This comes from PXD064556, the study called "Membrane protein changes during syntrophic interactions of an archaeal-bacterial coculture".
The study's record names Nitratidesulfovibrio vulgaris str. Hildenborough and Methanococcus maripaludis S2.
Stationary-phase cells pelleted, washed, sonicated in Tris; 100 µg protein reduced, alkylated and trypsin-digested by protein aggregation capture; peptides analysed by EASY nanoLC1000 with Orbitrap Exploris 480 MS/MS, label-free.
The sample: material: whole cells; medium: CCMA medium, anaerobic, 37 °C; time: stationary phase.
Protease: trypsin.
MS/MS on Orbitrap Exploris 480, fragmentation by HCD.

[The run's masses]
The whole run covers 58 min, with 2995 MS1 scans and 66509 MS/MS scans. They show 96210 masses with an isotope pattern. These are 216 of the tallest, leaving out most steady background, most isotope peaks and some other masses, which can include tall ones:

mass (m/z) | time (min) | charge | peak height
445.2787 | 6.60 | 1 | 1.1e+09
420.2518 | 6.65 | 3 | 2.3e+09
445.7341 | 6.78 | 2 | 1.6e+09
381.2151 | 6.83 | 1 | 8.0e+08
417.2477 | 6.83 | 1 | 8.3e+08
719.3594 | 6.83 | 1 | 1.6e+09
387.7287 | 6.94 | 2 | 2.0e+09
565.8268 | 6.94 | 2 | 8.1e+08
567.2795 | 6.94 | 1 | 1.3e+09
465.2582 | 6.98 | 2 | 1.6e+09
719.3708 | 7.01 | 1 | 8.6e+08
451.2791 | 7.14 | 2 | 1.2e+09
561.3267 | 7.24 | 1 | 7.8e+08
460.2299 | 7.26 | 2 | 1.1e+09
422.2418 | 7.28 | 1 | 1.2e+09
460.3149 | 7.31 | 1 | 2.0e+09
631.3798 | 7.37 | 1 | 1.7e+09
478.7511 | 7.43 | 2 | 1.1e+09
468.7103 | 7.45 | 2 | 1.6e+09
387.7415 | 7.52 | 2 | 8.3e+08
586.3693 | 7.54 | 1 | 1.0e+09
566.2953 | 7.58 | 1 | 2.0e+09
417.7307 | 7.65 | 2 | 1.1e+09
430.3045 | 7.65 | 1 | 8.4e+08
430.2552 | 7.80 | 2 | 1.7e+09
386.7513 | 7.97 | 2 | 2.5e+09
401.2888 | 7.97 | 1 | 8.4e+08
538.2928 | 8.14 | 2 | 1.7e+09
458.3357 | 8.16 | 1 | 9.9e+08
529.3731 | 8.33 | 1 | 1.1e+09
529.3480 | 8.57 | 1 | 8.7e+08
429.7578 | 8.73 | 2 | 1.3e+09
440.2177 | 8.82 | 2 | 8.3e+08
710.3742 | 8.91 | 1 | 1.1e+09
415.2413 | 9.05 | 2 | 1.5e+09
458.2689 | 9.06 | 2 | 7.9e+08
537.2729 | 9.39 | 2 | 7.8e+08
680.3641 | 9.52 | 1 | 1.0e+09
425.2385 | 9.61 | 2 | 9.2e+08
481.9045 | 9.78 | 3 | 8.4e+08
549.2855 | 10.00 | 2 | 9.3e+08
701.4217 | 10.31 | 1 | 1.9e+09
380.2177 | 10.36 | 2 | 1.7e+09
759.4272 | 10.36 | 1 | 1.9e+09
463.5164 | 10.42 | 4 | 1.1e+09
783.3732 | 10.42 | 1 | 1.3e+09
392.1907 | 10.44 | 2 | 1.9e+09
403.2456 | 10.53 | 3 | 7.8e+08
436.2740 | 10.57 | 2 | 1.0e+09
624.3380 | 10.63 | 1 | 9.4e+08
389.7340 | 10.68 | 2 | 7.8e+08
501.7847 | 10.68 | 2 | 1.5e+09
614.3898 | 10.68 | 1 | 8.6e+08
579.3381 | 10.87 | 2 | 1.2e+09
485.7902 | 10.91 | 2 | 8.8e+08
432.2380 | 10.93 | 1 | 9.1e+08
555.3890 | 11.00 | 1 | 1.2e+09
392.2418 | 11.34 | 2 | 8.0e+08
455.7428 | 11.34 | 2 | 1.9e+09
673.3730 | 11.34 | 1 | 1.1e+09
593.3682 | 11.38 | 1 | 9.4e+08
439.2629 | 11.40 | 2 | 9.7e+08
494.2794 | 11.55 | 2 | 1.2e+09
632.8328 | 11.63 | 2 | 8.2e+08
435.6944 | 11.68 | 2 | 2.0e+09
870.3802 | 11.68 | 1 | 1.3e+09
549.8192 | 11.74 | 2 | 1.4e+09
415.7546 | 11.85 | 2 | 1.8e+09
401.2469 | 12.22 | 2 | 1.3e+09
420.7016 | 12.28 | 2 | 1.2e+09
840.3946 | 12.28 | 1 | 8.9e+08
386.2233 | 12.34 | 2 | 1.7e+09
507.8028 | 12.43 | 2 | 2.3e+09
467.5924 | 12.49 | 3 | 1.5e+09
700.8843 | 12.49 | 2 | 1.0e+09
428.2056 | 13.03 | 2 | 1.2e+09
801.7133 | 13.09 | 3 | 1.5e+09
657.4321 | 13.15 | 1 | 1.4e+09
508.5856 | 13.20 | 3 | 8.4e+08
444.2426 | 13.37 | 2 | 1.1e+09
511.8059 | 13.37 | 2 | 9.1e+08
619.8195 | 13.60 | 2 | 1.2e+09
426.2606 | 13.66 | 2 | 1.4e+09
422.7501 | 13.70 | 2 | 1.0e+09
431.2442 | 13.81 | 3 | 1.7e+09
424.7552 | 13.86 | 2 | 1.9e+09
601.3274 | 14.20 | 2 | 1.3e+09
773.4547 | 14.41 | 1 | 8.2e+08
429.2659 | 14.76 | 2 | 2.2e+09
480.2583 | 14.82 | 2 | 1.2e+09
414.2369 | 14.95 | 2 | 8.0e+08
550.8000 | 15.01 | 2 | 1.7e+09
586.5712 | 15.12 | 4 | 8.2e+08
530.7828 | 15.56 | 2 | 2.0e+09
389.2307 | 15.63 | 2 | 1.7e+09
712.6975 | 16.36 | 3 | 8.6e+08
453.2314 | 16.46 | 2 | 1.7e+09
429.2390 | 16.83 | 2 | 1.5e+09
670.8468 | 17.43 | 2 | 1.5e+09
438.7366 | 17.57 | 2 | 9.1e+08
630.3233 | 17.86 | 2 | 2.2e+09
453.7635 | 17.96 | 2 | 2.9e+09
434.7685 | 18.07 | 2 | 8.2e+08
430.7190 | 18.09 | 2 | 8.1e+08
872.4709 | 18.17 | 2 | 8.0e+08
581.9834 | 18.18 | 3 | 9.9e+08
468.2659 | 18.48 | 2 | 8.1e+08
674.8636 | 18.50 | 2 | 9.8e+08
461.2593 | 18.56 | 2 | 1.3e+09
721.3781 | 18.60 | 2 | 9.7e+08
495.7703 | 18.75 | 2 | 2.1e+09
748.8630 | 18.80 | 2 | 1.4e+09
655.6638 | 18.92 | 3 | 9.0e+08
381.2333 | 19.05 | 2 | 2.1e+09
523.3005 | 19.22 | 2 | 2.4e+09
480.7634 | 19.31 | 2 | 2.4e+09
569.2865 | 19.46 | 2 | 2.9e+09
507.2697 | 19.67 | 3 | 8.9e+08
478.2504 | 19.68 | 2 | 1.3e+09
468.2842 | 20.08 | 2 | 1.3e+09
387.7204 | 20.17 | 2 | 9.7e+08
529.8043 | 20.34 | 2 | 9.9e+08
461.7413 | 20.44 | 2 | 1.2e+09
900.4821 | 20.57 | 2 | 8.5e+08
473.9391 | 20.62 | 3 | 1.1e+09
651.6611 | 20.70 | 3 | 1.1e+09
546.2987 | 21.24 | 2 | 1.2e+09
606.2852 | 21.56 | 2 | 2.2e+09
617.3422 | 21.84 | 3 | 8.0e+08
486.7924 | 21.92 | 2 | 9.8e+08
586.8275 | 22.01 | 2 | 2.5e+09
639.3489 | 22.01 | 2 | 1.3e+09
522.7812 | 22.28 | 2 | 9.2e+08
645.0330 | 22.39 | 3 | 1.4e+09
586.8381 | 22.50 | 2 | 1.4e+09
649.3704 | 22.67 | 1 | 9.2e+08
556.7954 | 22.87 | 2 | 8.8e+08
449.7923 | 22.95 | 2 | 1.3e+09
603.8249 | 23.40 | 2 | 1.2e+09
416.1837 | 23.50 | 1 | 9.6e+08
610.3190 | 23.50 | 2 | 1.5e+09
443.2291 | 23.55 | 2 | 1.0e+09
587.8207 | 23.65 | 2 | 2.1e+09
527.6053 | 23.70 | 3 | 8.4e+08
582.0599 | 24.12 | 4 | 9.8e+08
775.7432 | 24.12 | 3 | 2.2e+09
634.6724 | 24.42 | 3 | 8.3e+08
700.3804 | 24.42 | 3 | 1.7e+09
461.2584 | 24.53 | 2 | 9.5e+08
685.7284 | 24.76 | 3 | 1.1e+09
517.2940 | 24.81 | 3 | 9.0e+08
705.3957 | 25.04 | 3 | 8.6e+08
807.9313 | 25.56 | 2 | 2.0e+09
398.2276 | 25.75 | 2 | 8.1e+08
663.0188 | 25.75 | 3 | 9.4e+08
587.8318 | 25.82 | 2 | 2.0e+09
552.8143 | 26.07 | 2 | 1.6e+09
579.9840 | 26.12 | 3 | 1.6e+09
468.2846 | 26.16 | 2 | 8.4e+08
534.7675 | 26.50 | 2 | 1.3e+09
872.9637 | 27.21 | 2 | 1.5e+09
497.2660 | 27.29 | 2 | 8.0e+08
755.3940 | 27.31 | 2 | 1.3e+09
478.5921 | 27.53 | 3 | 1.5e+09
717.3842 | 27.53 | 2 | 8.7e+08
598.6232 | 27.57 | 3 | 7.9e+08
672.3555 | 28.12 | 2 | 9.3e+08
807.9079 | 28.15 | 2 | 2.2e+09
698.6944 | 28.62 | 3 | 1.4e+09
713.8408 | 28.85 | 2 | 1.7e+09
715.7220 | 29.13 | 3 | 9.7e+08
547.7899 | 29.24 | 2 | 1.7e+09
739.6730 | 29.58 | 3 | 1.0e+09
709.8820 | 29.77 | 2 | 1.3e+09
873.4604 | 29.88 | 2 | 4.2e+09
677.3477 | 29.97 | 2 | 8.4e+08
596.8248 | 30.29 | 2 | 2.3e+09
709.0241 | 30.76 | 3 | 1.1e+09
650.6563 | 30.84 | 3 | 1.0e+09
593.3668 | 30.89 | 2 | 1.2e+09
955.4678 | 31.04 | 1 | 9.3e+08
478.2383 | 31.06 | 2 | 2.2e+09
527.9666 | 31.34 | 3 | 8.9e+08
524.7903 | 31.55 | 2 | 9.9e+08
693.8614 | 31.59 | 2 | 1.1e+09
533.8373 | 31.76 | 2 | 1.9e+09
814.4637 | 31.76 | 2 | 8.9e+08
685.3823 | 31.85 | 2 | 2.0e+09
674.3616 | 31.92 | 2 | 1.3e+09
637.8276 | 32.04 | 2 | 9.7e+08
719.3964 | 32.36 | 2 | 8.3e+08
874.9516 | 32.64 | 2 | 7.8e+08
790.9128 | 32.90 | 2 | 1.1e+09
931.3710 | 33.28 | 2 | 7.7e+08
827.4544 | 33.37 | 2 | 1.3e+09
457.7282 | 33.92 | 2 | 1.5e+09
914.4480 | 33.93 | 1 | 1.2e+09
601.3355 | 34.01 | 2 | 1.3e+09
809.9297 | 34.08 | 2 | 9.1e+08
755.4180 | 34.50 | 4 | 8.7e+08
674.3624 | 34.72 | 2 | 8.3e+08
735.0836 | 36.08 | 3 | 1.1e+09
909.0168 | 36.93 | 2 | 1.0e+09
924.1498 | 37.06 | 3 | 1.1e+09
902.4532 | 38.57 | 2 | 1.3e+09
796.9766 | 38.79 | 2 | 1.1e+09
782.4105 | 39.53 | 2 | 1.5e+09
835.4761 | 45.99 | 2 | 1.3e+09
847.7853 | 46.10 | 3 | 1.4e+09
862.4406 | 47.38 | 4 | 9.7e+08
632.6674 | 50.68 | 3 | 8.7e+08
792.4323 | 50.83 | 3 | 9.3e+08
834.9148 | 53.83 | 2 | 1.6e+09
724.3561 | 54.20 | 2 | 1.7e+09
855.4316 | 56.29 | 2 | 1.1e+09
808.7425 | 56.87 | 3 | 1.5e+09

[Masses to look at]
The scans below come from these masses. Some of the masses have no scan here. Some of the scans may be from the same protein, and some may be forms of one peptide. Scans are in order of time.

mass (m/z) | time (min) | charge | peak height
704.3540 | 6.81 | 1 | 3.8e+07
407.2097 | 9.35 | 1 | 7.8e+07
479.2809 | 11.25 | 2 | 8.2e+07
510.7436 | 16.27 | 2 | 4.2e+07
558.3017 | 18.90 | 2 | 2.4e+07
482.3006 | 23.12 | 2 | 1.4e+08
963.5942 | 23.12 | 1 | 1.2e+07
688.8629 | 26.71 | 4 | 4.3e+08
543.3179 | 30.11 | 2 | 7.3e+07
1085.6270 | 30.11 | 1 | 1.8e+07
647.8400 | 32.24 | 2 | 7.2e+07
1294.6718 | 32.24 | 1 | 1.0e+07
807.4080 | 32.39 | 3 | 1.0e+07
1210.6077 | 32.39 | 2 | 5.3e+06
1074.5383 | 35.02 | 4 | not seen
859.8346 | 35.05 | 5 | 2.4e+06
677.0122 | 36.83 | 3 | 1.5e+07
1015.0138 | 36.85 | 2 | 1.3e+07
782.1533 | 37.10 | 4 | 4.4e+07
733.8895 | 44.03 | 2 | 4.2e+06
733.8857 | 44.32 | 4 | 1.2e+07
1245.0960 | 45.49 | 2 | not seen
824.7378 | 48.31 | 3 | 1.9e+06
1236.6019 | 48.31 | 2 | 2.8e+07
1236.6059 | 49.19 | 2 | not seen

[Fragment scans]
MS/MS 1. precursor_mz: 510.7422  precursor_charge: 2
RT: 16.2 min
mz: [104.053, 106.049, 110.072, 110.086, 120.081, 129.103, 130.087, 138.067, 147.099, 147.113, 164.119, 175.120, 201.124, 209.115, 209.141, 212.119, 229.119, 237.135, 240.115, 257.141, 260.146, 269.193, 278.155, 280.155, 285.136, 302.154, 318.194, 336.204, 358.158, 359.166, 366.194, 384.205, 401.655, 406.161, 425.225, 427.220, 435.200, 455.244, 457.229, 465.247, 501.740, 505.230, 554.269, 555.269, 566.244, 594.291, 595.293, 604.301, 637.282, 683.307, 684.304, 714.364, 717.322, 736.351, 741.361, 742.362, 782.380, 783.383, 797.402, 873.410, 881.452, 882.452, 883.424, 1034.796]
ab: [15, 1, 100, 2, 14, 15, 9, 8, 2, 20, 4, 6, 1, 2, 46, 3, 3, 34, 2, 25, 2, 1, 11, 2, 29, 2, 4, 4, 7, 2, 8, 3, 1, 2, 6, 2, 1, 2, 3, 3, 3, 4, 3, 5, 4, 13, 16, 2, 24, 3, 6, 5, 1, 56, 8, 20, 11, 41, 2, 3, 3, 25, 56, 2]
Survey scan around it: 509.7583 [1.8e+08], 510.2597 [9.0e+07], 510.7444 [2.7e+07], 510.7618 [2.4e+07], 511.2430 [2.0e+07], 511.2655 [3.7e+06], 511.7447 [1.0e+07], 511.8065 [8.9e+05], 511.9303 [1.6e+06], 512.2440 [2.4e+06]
Best match: HFVAMMER
Match confidence: high
Protein: Alcohol dehydrogenase, iron-containing (DVU_0353, Q72F61, Nitratidesulfovibrio vulgaris)
Fragment annotation: 175.12 = y1, 435.20 = y3, 566.24 = y4, 637.28 = y5, 736.35 = y6, 883.42 = y7, 285.14 = b2, 384.21 = b3, 455.24 = b4, 717.32 = b6, 359.17 = b6 2+, 366.19 = b3-H2O, 257.14 = a2, 501.74 = p-H2O 2+, 302.15 = internal VAM, 104.05 = immonium M, 110.07 = immonium H, 120.08 = immonium F
Probable second peptide in the scan: HVVEEFMK (2+), giving 147.11 = y1, 237.14 = b2, 278.16 = y2, 336.20 = b3, 425.23 = y3, 465.25 = b4, 554.27 = y4, 594.29 = b5, 683.31 = y5, 741.36 = b6, 782.38 = y6, 881.45 = y7

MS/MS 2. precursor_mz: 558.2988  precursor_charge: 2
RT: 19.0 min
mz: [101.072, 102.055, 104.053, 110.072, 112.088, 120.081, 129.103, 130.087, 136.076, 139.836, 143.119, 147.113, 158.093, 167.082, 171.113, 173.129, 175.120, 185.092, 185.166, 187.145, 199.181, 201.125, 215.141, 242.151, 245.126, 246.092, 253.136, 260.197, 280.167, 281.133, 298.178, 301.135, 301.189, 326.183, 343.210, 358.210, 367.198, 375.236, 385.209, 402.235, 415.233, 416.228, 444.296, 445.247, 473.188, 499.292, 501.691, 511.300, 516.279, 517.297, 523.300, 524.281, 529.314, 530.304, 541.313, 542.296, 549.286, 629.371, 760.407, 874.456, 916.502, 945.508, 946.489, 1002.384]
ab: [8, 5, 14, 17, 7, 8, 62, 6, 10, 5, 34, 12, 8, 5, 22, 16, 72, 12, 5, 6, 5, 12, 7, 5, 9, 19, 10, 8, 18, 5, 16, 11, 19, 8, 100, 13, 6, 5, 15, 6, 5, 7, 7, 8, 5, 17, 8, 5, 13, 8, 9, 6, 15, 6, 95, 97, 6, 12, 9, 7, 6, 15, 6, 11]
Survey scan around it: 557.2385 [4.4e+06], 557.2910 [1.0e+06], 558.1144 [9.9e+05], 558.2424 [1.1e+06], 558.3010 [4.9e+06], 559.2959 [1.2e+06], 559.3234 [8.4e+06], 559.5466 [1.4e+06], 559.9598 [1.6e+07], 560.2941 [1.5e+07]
Best match: AVANMLTNPGK
Match confidence: high
Protein: Alcohol dehydrogenase, iron-containing (DVU_0353, Q72F61, Nitratidesulfovibrio vulgaris)
Fragment annotation: 147.11 = y1, 301.19 = y3, 415.23 = y4, 516.28 = y5, 629.37 = y6, 760.41 = y7, 874.46 = y8, 171.11 = b2, 242.15 = b3, 129.10 = y1-H2O, 130.09 = y1-NH3, 143.12 = a2, 104.05 = immonium M

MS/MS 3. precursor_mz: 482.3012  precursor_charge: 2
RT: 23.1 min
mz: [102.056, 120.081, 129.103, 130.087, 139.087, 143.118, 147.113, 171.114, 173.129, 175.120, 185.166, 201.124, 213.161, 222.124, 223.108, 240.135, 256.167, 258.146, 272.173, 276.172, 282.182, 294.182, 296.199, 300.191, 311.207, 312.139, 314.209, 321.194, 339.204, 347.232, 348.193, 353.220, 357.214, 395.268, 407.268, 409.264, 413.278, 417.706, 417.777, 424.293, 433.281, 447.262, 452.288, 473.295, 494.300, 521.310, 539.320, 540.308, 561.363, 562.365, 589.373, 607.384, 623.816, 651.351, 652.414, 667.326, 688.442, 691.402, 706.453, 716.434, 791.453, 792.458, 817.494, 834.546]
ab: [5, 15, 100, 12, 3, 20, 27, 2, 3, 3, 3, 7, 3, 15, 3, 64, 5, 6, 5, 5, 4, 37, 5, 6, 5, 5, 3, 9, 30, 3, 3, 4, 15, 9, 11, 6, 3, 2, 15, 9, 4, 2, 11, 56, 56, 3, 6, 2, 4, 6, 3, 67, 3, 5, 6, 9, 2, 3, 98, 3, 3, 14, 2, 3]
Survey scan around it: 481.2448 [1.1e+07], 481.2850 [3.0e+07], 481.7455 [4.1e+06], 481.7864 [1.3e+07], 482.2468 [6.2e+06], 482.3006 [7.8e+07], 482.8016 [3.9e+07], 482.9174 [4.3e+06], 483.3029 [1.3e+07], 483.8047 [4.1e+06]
Best match: EKVISLFK
Match confidence: high
Protein: Alcohol dehydrogenase, iron-containing (DVU_0353, Q72F61, Nitratidesulfovibrio vulgaris)
Fragment annotation: 147.11 = y1, 294.18 = y2, 407.27 = y3, 494.30 = y4, 607.38 = y5, 706.45 = y6, 834.55 = y7, 417.78 = y7 2+, 258.15 = b2, 357.21 = b3, 129.10 = y1-H2O, 130.09 = y1-NH3, 276.17 = y2-H2O, 589.37 = y5-H2O, 688.44 = y6-H2O, 409.26 = y7-NH3 2+, 240.14 = b2-H2O, 339.20 = b3-H2O, 452.29 = b4-H2O, 539.32 = b5-H2O, 540.31 = b5-NH3, 102.06 = a1, 473.30 = p-H2O 2+, 173.13 = internal IS-CO, 185.17 = internal VI-CO, 201.12 = internal IS, 213.16 = internal VI, 282.18 = internal VIS-H2O, 296.20 = internal ISL-H2O, 300.19 = internal VIS, 314.21 = internal ISL, 348.19 = internal SLF, 413.28 = internal VISL, 120.08 = immonium F

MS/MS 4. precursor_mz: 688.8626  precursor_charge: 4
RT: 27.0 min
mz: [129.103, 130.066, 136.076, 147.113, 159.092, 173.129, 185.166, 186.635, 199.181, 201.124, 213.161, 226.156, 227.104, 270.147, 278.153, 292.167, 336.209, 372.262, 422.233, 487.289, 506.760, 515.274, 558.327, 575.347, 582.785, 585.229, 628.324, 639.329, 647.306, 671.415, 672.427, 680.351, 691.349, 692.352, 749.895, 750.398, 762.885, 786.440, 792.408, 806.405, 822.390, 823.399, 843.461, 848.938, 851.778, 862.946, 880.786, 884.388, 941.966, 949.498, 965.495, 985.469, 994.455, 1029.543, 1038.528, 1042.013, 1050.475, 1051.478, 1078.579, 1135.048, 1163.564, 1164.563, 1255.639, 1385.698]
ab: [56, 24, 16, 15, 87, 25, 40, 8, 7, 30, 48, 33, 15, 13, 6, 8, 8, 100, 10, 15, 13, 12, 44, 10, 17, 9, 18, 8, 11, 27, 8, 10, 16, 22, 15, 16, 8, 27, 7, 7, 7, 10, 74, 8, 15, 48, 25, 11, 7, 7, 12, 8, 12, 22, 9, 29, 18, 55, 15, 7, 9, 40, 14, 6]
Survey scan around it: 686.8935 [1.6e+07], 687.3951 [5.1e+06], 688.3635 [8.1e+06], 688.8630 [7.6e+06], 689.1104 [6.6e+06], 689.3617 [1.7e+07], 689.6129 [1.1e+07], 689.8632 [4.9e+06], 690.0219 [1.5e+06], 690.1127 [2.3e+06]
Best match: unknown

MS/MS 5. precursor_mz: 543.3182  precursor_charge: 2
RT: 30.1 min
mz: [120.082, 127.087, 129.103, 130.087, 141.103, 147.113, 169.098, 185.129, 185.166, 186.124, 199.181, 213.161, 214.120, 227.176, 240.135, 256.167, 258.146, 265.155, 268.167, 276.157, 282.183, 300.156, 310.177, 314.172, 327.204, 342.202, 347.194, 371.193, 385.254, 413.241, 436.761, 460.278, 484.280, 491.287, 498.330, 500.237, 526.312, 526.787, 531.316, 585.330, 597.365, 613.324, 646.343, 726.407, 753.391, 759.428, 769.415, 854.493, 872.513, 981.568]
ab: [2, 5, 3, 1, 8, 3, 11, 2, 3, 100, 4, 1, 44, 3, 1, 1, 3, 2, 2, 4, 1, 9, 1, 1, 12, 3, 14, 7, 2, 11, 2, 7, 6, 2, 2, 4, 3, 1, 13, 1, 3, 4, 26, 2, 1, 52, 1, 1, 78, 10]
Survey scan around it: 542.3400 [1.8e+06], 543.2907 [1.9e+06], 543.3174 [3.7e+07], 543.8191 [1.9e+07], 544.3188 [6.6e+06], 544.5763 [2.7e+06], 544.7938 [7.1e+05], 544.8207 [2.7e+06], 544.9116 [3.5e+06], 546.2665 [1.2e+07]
Best match: NVIIDALAEK
Match confidence: high
Protein: Alcohol dehydrogenase, iron-containing (DVU_0353, Q72F61, Nitratidesulfovibrio vulgaris)
Fragment annotation: 147.11 = y1, 276.16 = y2, 347.19 = y3, 460.28 = y4, 531.32 = y5, 646.34 = y6, 759.43 = y7, 872.51 = y8, 436.76 = y8 2+, 214.12 = b2, 327.20 = b3, 129.10 = y1-H2O, 130.09 = y1-NH3, 258.15 = y2-H2O, 310.18 = b3-NH3, 186.12 = a2, 185.13 = internal AL, 185.17 = internal VI-CO, 199.18 = internal II-CO, 213.16 = internal VI, 227.18 = internal II, 256.17 = internal ALA, 300.16 = internal IDA, 314.17 = internal LAE, 342.20 = internal IID, 371.19 = internal DALA, 413.24 = internal IIDA

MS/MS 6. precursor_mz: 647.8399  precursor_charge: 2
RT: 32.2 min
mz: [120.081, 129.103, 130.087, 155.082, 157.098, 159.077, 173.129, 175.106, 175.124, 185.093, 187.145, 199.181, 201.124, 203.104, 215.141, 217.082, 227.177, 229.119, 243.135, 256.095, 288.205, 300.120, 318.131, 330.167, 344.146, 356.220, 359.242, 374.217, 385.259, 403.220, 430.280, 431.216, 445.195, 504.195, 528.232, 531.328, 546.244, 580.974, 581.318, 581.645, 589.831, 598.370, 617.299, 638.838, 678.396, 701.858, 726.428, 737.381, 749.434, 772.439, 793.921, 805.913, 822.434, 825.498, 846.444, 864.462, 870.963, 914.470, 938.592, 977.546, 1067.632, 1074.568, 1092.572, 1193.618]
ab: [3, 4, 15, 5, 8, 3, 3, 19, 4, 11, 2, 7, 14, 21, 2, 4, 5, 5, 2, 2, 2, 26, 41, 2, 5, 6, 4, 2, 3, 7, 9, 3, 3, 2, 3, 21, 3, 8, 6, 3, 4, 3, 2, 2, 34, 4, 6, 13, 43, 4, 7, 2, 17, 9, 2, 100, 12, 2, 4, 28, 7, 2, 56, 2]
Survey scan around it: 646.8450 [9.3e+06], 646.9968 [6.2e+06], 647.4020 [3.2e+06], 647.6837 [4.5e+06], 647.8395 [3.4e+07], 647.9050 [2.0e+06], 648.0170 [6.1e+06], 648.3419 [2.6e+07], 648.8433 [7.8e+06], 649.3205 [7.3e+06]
Best match: TTDIDAFTAAIR
Match confidence: high
Protein: Alcohol dehydrogenase, iron-containing (DVU_0353, Q72F61, Nitratidesulfovibrio vulgaris)
Fragment annotation: 288.21 = y2, 359.24 = y3, 430.28 = y4, 531.33 = y5, 678.40 = y6, 749.43 = y7, 864.46 = y8, 977.55 = y9, 1092.57 = y10, 1193.62 = y11, 203.10 = b2, 318.13 = b3, 431.22 = b4, 546.24 = b5, 846.44 = y8-H2O, 1074.57 = y10-H2O, 185.09 = b2-H2O, 300.12 = b3-H2O, 528.23 = b5-H2O, 175.11 = a2, 403.22 = a4, 638.84 = p-H2O 2+, 201.12 = internal DI-CO, 217.08 = internal TD, 229.12 = internal DI, 330.17 = internal TDI, 344.15 = internal DID, 445.20 = internal TDID, 120.08 = immonium F

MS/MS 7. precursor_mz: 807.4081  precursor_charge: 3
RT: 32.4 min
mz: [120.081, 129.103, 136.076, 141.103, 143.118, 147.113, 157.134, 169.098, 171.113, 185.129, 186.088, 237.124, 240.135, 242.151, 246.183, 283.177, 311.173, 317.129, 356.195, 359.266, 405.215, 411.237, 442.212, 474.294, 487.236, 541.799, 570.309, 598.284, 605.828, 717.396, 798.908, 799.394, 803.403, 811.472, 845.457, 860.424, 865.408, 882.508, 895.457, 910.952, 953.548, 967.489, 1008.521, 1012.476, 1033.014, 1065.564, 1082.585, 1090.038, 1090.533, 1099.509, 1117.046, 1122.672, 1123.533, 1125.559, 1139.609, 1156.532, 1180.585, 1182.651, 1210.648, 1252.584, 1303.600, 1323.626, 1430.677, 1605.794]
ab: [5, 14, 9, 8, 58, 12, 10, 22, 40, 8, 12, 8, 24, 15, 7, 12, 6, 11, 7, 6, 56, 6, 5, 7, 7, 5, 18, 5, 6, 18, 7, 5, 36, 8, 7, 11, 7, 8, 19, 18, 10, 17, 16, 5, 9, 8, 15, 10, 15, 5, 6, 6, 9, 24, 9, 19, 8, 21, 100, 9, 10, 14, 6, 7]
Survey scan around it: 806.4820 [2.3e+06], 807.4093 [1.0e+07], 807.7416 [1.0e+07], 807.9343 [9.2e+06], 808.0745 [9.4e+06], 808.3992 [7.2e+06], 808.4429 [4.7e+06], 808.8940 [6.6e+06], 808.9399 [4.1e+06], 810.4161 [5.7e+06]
Compared with scan 2, this peptide measures about 1304.62 Da heavier. The peaks in common include scan 2's b2, b3 and y1. Moved by the same mass: that scan's y3 to 1605.79 (y14 here).
Best match: AVANMLTNPGKAEDYQGWDLVK
Match confidence: high
Protein: Alcohol dehydrogenase, iron-containing (DVU_0353, Q72F61, Nitratidesulfovibrio vulgaris)
Fragment annotation: 147.11 = y1, 246.18 = y2, 359.27 = y3, 474.29 = y4, 717.40 = y6, 845.46 = y7, 1008.52 = y8, 1252.58 = y10, 1323.63 = y11, 1605.79 = y14, 803.40 = y14 2+, 860.42 = y15 2+, 910.95 = y16 2+, 967.49 = y17 2+, 1033.01 = y18 2+, 1090.04 = y19 2+, 1125.56 = y20 2+, 171.11 = b2, 242.15 = b3, 356.20 = b4, 487.24 = b5, 129.10 = y1-H2O, 1117.05 = y20-NH3 2+, 143.12 = a2, 186.09 = internal AN, 283.18 = internal PGK, 317.13 = internal ANM, 598.28 = internal PGKAED, 136.08 = immonium Y, 1090.53 = y19 2+ iso1
Probable second peptide in the scan: AISYDGIGYVNDTVK (2+), giving 185.13 = b2, 895.46 = y8, 1065.56 = y10, 1180.59 = y11, 1430.68 = y13

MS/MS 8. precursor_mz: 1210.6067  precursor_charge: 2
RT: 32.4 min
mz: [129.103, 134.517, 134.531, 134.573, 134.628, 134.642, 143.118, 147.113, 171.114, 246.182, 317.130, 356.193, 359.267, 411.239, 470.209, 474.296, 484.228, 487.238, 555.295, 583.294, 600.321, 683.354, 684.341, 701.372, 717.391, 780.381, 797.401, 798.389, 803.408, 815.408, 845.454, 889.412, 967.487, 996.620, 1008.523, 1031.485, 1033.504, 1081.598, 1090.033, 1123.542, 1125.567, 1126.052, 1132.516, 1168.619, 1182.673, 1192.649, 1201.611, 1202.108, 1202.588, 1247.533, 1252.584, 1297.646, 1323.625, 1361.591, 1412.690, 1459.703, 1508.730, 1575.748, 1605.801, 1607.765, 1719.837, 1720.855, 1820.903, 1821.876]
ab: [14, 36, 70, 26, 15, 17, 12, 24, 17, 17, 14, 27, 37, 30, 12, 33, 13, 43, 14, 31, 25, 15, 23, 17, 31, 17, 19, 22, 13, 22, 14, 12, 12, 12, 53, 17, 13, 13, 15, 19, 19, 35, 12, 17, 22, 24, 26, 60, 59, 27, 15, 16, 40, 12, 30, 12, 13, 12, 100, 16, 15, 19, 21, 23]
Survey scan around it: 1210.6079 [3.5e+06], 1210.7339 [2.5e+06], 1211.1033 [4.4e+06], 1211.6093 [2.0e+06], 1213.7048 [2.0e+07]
Same neutral mass as scan 7, in a different charge state and at about the same time. Shared peaks include that scan's y8, y10, y11, y14, y14 2+, y17 2+, y19 2+ and y20 2+.
Best match: AVANMLTNPGKAEDYQGWDLVK
Match confidence: high
Protein: Alcohol dehydrogenase, iron-containing (DVU_0353, Q72F61, Nitratidesulfovibrio vulgaris)
Fragment annotation: 147.11 = y1, 246.18 = y2, 359.27 = y3, 474.30 = y4, 717.39 = y6, 845.45 = y7, 1008.52 = y8, 1123.54 = y9, 1252.58 = y10, 1323.63 = y11, 1508.73 = y13, 1605.80 = y14, 803.41 = y14 2+, 1719.84 = y15, 1820.90 = y16, 967.49 = y17 2+, 1090.03 = y19 2+, 1125.57 = y20 2+, 171.11 = b2, 356.19 = b4, 487.24 = b5, 600.32 = b6, 701.37 = b7, 815.41 = b8, 1168.62 = b12, 1297.65 = b13, 1412.69 = b14, 1575.75 = b15, 1031.49 = b19 2+, 129.10 = y1-H2O, 470.21 = b5-NH3, 583.29 = b6-NH3, 683.35 = b7-H2O, 684.34 = b7-NH3, 797.40 = b8-H2O, 798.39 = b8-NH3, 143.12 = a2, 1201.61 = p-H2O 2+, 1202.11 = p-NH3 2+, 317.13 = internal ANM, 1720.86 = y15 iso1

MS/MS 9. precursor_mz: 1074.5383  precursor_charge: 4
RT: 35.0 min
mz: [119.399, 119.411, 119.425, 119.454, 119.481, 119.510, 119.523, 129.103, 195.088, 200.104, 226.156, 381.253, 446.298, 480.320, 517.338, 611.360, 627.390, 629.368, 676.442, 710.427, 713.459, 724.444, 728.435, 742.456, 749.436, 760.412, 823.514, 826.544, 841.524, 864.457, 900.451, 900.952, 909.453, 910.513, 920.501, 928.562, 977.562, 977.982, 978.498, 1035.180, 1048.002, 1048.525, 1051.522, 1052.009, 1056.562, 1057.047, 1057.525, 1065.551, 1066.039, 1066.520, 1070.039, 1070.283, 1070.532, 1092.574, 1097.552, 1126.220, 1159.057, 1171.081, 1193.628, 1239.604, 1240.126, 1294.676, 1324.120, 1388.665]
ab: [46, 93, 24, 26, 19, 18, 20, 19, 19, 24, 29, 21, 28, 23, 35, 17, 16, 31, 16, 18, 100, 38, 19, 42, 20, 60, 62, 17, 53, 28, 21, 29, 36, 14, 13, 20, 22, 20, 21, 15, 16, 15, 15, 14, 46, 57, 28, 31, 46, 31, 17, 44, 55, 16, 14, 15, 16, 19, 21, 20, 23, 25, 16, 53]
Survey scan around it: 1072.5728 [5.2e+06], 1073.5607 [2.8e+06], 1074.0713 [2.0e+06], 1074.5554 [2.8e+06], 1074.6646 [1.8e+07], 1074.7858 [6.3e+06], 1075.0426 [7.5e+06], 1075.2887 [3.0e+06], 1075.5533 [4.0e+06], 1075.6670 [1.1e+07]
Against scan 6, the neutral mass is about 3000.46 Da heavier. The peaks in common include that scan's y7, y8, y10 and y11.
Best match: GHDLIDRLPMQQGDQLHFVDTTEEPKTTDIDAFTAAIR
Match confidence: fairly high
Protein: Alcohol dehydrogenase, iron-containing (DVU_0353, Q72F61, Nitratidesulfovibrio vulgaris)
Fragment annotation: 749.44 = y7, 864.46 = y8, 1092.57 = y10, 1193.63 = y11, 1294.68 = y12, 760.41 = y14 2+, 1048.00 = y19 2+, 1097.55 = y20 2+, 1171.08 = y21 2+, 1239.60 = y22 2+, 195.09 = b2, 920.50 = b8, 909.45 = b16 2+, 977.98 = b17 2+, 1051.52 = b18 2+, 1324.12 = b23 2+, 1388.67 = b24 2+, 900.45 = b16-H2O 2+, 900.95 = b16-NH3 2+, 1070.04 = p-H2O 4+, 1070.28 = p-NH3 4+, 1070.53 = p-NH3 4+ iso1

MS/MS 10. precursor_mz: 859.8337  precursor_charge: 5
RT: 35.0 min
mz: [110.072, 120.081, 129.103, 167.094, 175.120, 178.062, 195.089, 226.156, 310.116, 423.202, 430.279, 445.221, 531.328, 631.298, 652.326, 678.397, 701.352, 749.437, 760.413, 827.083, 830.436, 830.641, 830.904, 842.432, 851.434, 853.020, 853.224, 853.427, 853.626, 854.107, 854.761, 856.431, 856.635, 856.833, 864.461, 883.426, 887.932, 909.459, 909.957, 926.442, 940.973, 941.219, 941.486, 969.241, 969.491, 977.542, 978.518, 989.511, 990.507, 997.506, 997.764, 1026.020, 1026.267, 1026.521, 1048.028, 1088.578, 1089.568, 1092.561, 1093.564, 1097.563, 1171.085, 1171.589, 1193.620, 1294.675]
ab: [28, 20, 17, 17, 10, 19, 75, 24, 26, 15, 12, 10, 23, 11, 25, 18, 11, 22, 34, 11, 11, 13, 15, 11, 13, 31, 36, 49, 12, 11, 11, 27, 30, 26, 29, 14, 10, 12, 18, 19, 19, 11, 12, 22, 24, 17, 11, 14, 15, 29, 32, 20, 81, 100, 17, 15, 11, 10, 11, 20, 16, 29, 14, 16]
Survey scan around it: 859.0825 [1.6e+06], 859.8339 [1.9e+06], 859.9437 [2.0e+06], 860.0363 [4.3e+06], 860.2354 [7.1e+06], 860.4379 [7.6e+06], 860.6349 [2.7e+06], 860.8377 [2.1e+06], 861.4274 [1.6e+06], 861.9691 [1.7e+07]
The same neutral mass as scan 9, at another charge and at about the same time. Shared peaks include that scan's y7, y8, y10, y11, y12, y14 2+, y20 2+ and y21 2+.
Best match: GHDLIDRLPMQQGDQLHFVDTTEEPKTTDIDAFTAAIR
Match confidence: high
Protein: Alcohol dehydrogenase, iron-containing (DVU_0353, Q72F61, Nitratidesulfovibrio vulgaris)
Fragment annotation: 175.12 = y1, 430.28 = y4, 531.33 = y5, 678.40 = y6, 749.44 = y7, 864.46 = y8, 977.54 = y9, 1092.56 = y10, 1193.62 = y11, 1294.68 = y12, 760.41 = y14 2+, 990.51 = y18 2+, 1048.03 = y19 2+, 1097.56 = y20 2+, 1171.09 = y21 2+, 195.09 = b2, 310.12 = b3, 423.20 = b4, 909.46 = b16 2+, 652.33 = b17 3+, 701.35 = b18 3+, 167.09 = a2, 856.43 = p-NH3 5+, 110.07 = immonium H, 120.08 = immonium F, 856.64 = p-NH3 5+ iso1, 856.83 = p-NH3 5+ iso2, 909.96 = b16 2+ iso1, 1093.56 = y10 iso1, 1171.59 = y21 2+ iso1

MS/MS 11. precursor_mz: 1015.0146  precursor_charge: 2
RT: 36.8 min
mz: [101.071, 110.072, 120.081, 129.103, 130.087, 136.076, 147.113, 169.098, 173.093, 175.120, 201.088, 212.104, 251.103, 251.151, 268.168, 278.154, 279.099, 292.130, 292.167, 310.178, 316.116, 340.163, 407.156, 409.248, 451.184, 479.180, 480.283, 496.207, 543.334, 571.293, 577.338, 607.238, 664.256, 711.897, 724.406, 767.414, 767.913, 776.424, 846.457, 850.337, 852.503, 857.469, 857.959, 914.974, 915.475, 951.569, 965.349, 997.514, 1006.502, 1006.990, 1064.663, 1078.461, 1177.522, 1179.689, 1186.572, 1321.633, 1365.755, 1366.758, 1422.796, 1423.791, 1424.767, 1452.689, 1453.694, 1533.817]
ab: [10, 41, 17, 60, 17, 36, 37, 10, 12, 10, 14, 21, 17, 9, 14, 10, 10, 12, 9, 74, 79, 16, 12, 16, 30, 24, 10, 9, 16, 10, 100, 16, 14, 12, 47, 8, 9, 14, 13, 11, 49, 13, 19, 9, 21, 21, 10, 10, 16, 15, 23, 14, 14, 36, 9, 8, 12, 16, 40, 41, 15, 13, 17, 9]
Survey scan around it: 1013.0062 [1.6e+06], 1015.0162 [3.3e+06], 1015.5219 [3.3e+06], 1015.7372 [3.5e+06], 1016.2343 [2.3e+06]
Best match: AEDYQGWDLVKFPAVYK
Match confidence: high
Protein: Alcohol dehydrogenase, iron-containing (DVU_0353, Q72F61, Nitratidesulfovibrio vulgaris)
Fragment annotation: 147.11 = y1, 310.18 = y2, 409.25 = y3, 480.28 = y4, 577.34 = y5, 724.41 = y6, 852.50 = y7, 951.57 = y8, 1064.66 = y9, 1179.69 = y10, 1365.76 = y11, 1422.80 = y12, 711.90 = y12 2+, 857.47 = y14 2+, 914.97 = y15 2+, 201.09 = b2, 316.12 = b3, 479.18 = b4, 607.24 = b5, 664.26 = b6, 850.34 = b7, 1078.46 = b9, 1177.52 = b10, 1452.69 = b12, 129.10 = y1-H2O, 130.09 = y1-NH3, 292.17 = y2-H2O, 1533.82 = y13-NH3, 767.41 = y13-NH3 2+, 173.09 = a2, 451.18 = a4, 1006.50 = p-NH3 2+, 169.10 = internal PA, 251.10 = internal DY-CO, 268.17 = internal PAV, 279.10 = internal DY, 292.13 = internal YQ, 407.16 = internal DYQ, 101.07 = immonium Q, 120.08 = immonium F, 136.08 = immonium Y, 767.91 = y13-NH3 2+ iso1, 1366.76 = y11 iso1, 1423.79 = y12 iso1, 1453.69 = b12 iso1

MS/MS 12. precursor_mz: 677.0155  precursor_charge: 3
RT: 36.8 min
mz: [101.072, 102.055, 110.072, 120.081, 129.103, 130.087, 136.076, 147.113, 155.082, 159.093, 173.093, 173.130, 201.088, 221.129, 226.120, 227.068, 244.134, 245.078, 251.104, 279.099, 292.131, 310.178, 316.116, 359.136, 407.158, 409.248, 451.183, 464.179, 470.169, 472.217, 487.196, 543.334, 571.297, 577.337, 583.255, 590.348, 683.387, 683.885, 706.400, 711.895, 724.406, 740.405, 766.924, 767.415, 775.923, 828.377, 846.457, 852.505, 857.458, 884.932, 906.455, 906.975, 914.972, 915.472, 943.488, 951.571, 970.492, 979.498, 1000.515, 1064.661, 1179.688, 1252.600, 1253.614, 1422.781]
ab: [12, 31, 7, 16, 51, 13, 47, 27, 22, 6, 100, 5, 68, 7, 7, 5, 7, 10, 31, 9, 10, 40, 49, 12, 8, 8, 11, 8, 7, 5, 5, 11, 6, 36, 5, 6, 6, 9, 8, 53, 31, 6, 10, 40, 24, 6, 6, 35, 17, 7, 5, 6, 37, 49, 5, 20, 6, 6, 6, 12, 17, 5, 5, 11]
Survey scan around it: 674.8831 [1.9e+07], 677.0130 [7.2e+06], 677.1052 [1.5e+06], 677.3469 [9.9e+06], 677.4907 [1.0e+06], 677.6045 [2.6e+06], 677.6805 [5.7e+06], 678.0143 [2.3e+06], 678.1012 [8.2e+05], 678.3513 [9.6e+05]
Same neutral mass as scan 11, at another charge and at about the same time. Recurring here: that scan's y7, y8, y9, y10, y12, y12 2+, y14 2+ and y15 2+.
Best match: AEDYQGWDLVKFPAVYK
Match confidence: high
Protein: Alcohol dehydrogenase, iron-containing (DVU_0353, Q72F61, Nitratidesulfovibrio vulgaris)
Fragment annotation: 147.11 = y1, 310.18 = y2, 409.25 = y3, 577.34 = y5, 724.41 = y6, 852.51 = y7, 951.57 = y8, 1064.66 = y9, 1179.69 = y10, 590.35 = y10 2+, 683.39 = y11 2+, 1422.78 = y12, 711.90 = y12 2+, 775.92 = y13 2+, 857.46 = y14 2+, 914.97 = y15 2+, 979.50 = y16 2+, 201.09 = b2, 316.12 = b3, 129.10 = y1-H2O, 130.09 = y1-NH3, 766.92 = y13-H2O 2+, 767.42 = y13-NH3 2+, 906.46 = y15-NH3 2+, 970.49 = y16-H2O 2+, 173.09 = a2, 227.07 = internal ED-H2O, 245.08 = internal ED, 251.10 = internal DY-CO, 279.10 = internal DY, 292.13 = internal YQ, 359.14 = internal GWD, 407.16 = internal DYQ, 464.18 = internal DYQG, 487.20 = internal QGWD, 101.07 = immonium Q, 102.06 = immonium E, 120.08 = immonium F, 136.08 = immonium Y, 159.09 = immonium W, 683.89 = y11 2+ iso1, 915.47 = y15 2+ iso1

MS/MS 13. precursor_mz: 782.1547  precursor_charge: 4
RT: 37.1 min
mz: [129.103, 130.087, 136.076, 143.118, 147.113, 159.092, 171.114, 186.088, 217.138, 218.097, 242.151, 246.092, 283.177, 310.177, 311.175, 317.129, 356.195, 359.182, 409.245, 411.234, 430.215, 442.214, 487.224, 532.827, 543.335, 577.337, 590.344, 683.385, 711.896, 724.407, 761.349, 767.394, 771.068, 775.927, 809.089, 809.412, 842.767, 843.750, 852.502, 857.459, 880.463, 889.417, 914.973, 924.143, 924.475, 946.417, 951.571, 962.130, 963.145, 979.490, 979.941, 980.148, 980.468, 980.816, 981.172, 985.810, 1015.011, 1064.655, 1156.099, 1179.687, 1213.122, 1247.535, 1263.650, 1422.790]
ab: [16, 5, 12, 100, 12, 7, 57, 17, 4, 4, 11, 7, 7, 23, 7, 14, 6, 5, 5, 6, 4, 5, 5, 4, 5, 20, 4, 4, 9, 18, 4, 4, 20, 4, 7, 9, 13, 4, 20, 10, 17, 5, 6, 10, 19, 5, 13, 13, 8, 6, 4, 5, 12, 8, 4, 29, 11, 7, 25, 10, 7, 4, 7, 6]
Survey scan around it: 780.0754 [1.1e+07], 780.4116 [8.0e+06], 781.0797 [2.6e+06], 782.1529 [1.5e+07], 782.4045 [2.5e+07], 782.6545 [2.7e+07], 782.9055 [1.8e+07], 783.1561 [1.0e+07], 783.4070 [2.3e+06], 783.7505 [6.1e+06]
Relative to scan 7, the neutral mass is about 705.39 Da heavier. The peaks in common include scan 7's b2, b3, b4 and y1. Moved by the same mass, divided by the ion's charge: scan 7's y2 to 951.57 (y8 here), y3 to 1064.66 (y9 here), y4 to 1179.69 (y10 here), y6 to 1422.79 (y12 here), y14 2+ to 1156.10 (y20 2+ here).
Best match: AVANMLTNPGKAEDYQGWDLVKFPAVYK
Match confidence: high
Protein: Alcohol dehydrogenase, iron-containing (DVU_0353, Q72F61, Nitratidesulfovibrio vulgaris)
Fragment annotation: 147.11 = y1, 310.18 = y2, 409.25 = y3, 577.34 = y5, 724.41 = y6, 852.50 = y7, 951.57 = y8, 1064.66 = y9, 532.83 = y9 2+, 1179.69 = y10, 590.34 = y10 2+, 683.39 = y11 2+, 1422.79 = y12, 711.90 = y12 2+, 775.93 = y13 2+, 857.46 = y14 2+, 914.97 = y15 2+, 979.49 = y16 2+, 1015.01 = y17 2+, 1156.10 = y20 2+, 771.07 = y20 3+, 1213.12 = y21 2+, 809.09 = y21 3+, 1263.65 = y22 2+, 842.77 = y22 3+, 880.46 = y23 3+, 924.14 = y24 3+, 171.11 = b2, 242.15 = b3, 356.20 = b4, 129.10 = y1-H2O, 130.09 = y1-NH3, 143.12 = a2, 186.09 = internal AN, 218.10 = internal NM-CO, 246.09 = internal NM, 283.18 = internal PGK, 317.13 = internal ANM, 430.22 = internal ANML, 136.08 = immonium Y, 159.09 = immonium W, 924.48 = y24 3+ iso1

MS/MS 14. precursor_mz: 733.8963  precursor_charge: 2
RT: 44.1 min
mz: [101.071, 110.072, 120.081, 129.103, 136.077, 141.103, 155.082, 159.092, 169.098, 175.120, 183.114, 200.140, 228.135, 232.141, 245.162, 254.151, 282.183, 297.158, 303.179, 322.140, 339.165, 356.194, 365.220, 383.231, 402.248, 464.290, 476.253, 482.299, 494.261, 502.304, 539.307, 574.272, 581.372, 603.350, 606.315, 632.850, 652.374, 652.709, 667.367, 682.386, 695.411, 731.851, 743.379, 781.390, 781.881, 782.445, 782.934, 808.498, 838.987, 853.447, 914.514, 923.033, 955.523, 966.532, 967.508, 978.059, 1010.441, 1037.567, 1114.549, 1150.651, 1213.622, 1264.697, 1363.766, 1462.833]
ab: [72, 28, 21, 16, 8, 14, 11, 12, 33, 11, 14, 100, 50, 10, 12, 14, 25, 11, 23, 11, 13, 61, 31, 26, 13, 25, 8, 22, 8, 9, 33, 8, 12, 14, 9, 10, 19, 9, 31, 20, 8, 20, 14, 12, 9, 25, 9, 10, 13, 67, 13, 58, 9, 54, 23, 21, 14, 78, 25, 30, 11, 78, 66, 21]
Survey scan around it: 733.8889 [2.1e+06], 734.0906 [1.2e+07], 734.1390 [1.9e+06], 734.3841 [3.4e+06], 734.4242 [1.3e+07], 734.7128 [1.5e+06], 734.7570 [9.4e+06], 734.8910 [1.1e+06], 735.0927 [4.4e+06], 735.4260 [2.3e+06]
Best match: GPVVFFVDHFFR
Match confidence: very low
Protein: Alcohol dehydrogenase, iron-containing (DVU_0353, Q72F61, Nitratidesulfovibrio vulgaris), if the peptide is right
Fragment annotation: 175.12 = y1, 606.32 = y4, 1114.55 = y8, 1213.62 = y9, 155.08 = b2, 254.15 = b3, 110.07 = immonium H, 120.08 = immonium F
Probable second peptide in the scan: NLQPALTVVNLALWQHVAGR (3+), giving 228.14 = b2, 232.14 = y2, 303.18 = y3, 356.19 = b3, 402.25 = y4, 539.31 = y5, 667.37 = y6, 853.45 = y7, 966.53 = y8, 1037.57 = y9, 1150.65 = y10, 1264.70 = y11, 1363.77 = y12, 1462.83 = y13

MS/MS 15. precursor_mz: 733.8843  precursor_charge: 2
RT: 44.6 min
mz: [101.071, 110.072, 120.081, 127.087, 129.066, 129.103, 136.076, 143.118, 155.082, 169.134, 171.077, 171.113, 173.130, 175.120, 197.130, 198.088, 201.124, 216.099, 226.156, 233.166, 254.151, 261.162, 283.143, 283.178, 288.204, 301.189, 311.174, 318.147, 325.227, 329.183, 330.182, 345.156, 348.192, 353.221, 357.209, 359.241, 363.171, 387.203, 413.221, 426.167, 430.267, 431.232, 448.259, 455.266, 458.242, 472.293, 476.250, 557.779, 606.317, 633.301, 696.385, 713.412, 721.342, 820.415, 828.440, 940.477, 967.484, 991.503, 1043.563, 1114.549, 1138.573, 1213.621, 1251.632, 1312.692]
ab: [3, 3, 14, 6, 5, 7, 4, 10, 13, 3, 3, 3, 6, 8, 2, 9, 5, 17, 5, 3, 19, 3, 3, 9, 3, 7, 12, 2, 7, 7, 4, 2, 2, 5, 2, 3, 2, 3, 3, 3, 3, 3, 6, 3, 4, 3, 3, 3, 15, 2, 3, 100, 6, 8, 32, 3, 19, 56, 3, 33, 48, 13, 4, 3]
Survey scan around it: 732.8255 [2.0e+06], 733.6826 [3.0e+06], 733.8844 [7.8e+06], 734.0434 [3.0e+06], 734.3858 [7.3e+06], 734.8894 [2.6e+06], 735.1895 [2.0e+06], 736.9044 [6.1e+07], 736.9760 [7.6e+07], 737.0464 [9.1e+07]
Best match: GPVVFFVDHFFR
Match confidence: high
Protein: Alcohol dehydrogenase, iron-containing (DVU_0353, Q72F61, Nitratidesulfovibrio vulgaris)
Fragment annotation: 175.12 = y1, 606.32 = y4, 721.34 = y5, 820.42 = y6, 967.48 = y7, 1114.55 = y8, 557.78 = y8 2+, 1213.62 = y9, 1312.69 = y10, 155.08 = b2, 254.15 = b3, 353.22 = b4, 127.09 = a2, 226.16 = a3, 325.23 = a4, 110.07 = immonium H, 120.08 = immonium F
Probable second peptide in the scan: GASLFYDPWAALR (2+), giving 129.07 = b2, 216.10 = b3, 288.20 = y2, 329.18 = b4, 359.24 = y3, 476.25 = b5, 713.41 = y6, 828.44 = y7, 991.50 = y8, 1138.57 = y9

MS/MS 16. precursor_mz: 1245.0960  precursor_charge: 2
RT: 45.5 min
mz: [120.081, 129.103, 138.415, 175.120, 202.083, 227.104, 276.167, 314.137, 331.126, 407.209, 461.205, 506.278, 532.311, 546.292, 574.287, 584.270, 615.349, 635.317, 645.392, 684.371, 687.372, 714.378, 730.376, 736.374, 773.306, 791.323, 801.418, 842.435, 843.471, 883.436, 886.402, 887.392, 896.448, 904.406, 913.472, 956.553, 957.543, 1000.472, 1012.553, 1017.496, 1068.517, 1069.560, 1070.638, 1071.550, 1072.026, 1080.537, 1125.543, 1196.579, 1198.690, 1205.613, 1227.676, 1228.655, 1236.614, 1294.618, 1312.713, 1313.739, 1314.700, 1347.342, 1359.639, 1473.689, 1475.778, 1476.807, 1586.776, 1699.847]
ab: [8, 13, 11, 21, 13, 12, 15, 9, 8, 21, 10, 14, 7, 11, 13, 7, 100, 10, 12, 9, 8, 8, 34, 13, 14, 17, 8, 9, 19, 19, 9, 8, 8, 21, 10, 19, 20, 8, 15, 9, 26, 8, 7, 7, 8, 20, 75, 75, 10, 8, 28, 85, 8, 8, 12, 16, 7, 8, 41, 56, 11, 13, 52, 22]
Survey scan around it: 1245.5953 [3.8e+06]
Best match: LGMNSDFTM(+15.99)YDQLLLDPELTR via the M+1 peak
Match confidence: medium
Alternatives: LGM(+15.99)NSDFTMYDQLLLDPELTR via the M+1 peak, very low
Localization is not certain.
Protein: Alcohol dehydrogenase, iron-containing (DVU_0353, Q72F61, Nitratidesulfovibrio vulgaris)
Fragment annotation under the best match: 175.12 = y1, 276.17 = y2, 615.35 = y5, 730.38 = y6, 956.55 = y8, 1312.71 = y11, 1475.78 = y12, 120.08 = immonium F

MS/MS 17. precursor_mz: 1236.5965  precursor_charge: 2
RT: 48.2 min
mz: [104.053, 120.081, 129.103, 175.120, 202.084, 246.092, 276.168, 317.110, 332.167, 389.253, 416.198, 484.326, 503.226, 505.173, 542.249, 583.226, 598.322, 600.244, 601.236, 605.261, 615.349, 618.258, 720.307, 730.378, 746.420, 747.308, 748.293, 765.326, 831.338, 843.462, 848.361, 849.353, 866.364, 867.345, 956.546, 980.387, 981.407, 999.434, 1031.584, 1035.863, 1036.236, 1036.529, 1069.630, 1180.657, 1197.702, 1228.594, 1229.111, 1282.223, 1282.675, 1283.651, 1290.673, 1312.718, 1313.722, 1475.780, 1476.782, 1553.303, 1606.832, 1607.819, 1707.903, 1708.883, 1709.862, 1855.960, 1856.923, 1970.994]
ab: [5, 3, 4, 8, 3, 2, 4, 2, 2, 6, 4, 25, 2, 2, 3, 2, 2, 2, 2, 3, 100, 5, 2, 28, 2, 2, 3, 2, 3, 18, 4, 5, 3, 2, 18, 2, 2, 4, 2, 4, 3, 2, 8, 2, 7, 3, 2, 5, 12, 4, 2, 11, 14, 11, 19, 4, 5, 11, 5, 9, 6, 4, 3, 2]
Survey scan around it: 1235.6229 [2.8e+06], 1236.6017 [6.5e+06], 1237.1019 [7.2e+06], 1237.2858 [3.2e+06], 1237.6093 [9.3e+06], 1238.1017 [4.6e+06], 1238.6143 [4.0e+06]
Best match: LGMNSDFTMYDQLLLDPELTR
Match confidence: high
Protein: Alcohol dehydrogenase, iron-containing (DVU_0353, Q72F61, Nitratidesulfovibrio vulgaris)
Fragment annotation: 175.12 = y1, 276.17 = y2, 389.25 = y3, 615.35 = y5, 730.38 = y6, 843.46 = y7, 956.55 = y8, 1069.63 = y9, 1312.72 = y11, 1475.78 = y12, 1606.83 = y13, 416.20 = b4, 503.23 = b5, 618.26 = b6, 765.33 = b7, 598.32 = y5-NH3, 1180.66 = y10-NH3, 600.24 = b6-H2O, 601.24 = b6-NH3, 848.36 = b8-H2O, 849.35 = b8-NH3, 980.39 = b9-NH3, 202.08 = internal NS, 246.09 = internal MN, 317.11 = internal NSD, 104.05 = immonium M, 120.08 = immonium F, 1313.72 = y11 iso1, 1476.78 = y12 iso1

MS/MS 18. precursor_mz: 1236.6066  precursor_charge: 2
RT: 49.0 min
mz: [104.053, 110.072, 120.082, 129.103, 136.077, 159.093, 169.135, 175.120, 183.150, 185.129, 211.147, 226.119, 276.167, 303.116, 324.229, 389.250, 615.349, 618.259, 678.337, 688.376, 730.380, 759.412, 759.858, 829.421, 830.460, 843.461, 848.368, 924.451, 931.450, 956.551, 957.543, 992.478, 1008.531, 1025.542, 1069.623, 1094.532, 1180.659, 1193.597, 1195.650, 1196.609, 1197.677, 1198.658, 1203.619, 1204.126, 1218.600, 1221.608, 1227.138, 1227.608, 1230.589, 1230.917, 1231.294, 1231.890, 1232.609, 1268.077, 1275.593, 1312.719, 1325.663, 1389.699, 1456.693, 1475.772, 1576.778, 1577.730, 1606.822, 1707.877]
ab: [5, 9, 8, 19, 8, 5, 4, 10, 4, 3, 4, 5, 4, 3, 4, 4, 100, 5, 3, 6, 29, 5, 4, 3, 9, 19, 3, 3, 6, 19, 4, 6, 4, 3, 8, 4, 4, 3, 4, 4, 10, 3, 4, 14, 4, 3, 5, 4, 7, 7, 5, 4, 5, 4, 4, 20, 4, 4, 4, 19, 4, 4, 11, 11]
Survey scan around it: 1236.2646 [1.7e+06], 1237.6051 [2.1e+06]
Same precursor as scan 17. The peaks in common include that scan's y5, y6, y7, y8, y9, y11, y12 and y13.
Best match: LGMNSDFTMYDQLLLDPELTR
Match confidence: high
Protein: Alcohol dehydrogenase, iron-containing (DVU_0353, Q72F61, Nitratidesulfovibrio vulgaris)
Fragment annotation: 175.12 = y1, 276.17 = y2, 389.25 = y3, 615.35 = y5, 730.38 = y6, 843.46 = y7, 956.55 = y8, 1069.62 = y9, 1197.68 = y10, 1312.72 = y11, 1475.77 = y12, 1606.82 = y13, 1707.88 = y14, 618.26 = b6, 1180.66 = y10-NH3, 848.37 = b8-H2O, 1227.61 = p-H2O 2+, 303.12 = internal GMN, 104.05 = immonium M, 120.08 = immonium F, 136.08 = immonium Y

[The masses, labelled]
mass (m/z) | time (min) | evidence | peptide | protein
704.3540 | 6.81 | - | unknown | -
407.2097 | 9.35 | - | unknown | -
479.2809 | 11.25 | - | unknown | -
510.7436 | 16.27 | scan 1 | HFVAMMER | Alcohol dehydrogenase, iron-containing (Q72F61)
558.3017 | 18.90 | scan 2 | AVANMLTNPGK | Alcohol dehydrogenase, iron-containing (Q72F61)
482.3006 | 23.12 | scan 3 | EKVISLFK | Alcohol dehydrogenase, iron-containing (Q72F61)
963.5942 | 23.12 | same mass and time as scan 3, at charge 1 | EKVISLFK | Alcohol dehydrogenase, iron-containing (Q72F61)
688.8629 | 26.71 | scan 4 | unknown | -
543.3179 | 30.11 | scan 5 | NVIIDALAEK | Alcohol dehydrogenase, iron-containing (Q72F61)
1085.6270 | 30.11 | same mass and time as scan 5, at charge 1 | NVIIDALAEK | Alcohol dehydrogenase, iron-containing (Q72F61)
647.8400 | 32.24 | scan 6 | TTDIDAFTAAIR | Alcohol dehydrogenase, iron-containing (Q72F61)
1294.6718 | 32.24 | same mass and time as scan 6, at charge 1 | TTDIDAFTAAIR | Alcohol dehydrogenase, iron-containing (Q72F61)
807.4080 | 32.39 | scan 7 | AVANMLTNPGKAEDYQGWDLVK | Alcohol dehydrogenase, iron-containing (Q72F61)
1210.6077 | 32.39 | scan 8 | AVANMLTNPGKAEDYQGWDLVK | Alcohol dehydrogenase, iron-containing (Q72F61)
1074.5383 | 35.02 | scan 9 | GHDLIDRLPMQQGDQLHFVDTTEEPKTTDIDAFTAAIR | Alcohol dehydrogenase, iron-containing (Q72F61)
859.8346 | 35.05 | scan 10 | GHDLIDRLPMQQGDQLHFVDTTEEPKTTDIDAFTAAIR | Alcohol dehydrogenase, iron-containing (Q72F61)
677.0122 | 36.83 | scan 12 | AEDYQGWDLVKFPAVYK | Alcohol dehydrogenase, iron-containing (Q72F61)
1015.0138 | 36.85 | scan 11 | AEDYQGWDLVKFPAVYK | Alcohol dehydrogenase, iron-containing (Q72F61)
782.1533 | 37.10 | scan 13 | AVANMLTNPGKAEDYQGWDLVKFPAVYK | Alcohol dehydrogenase, iron-containing (Q72F61)
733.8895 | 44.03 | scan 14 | GPVVFFVDHFFR (only a guess) | Alcohol dehydrogenase, iron-containing (Q72F61), if the peptide is right
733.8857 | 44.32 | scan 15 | GPVVFFVDHFFR | Alcohol dehydrogenase, iron-containing (Q72F61)
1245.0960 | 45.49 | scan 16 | LGMNSDFTM(+15.99)YDQLLLDPELTR via the M+1 peak (site uncertain) | Alcohol dehydrogenase, iron-containing (Q72F61)
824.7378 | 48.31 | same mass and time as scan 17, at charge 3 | LGMNSDFTMYDQLLLDPELTR | Alcohol dehydrogenase, iron-containing (Q72F61)
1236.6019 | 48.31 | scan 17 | LGMNSDFTMYDQLLLDPELTR | Alcohol dehydrogenase, iron-containing (Q72F61)
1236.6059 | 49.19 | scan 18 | LGMNSDFTMYDQLLLDPELTR | Alcohol dehydrogenase, iron-containing (Q72F61)

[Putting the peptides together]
- Scans 1, 2, 3, 5, 6, 7, 8, 9, 10, 11, 12, 13, 15, 16, 17 and 18: 11 peptides of Alcohol dehydrogenase, iron-containing (DVU_0353, Q72F61, Nitratidesulfovibrio vulgaris). These scans cover residues 33-82, 106-133, 161-181, 209-218, 294-301 and 348-355 of its 357 residues. Scan 14 may belong here too.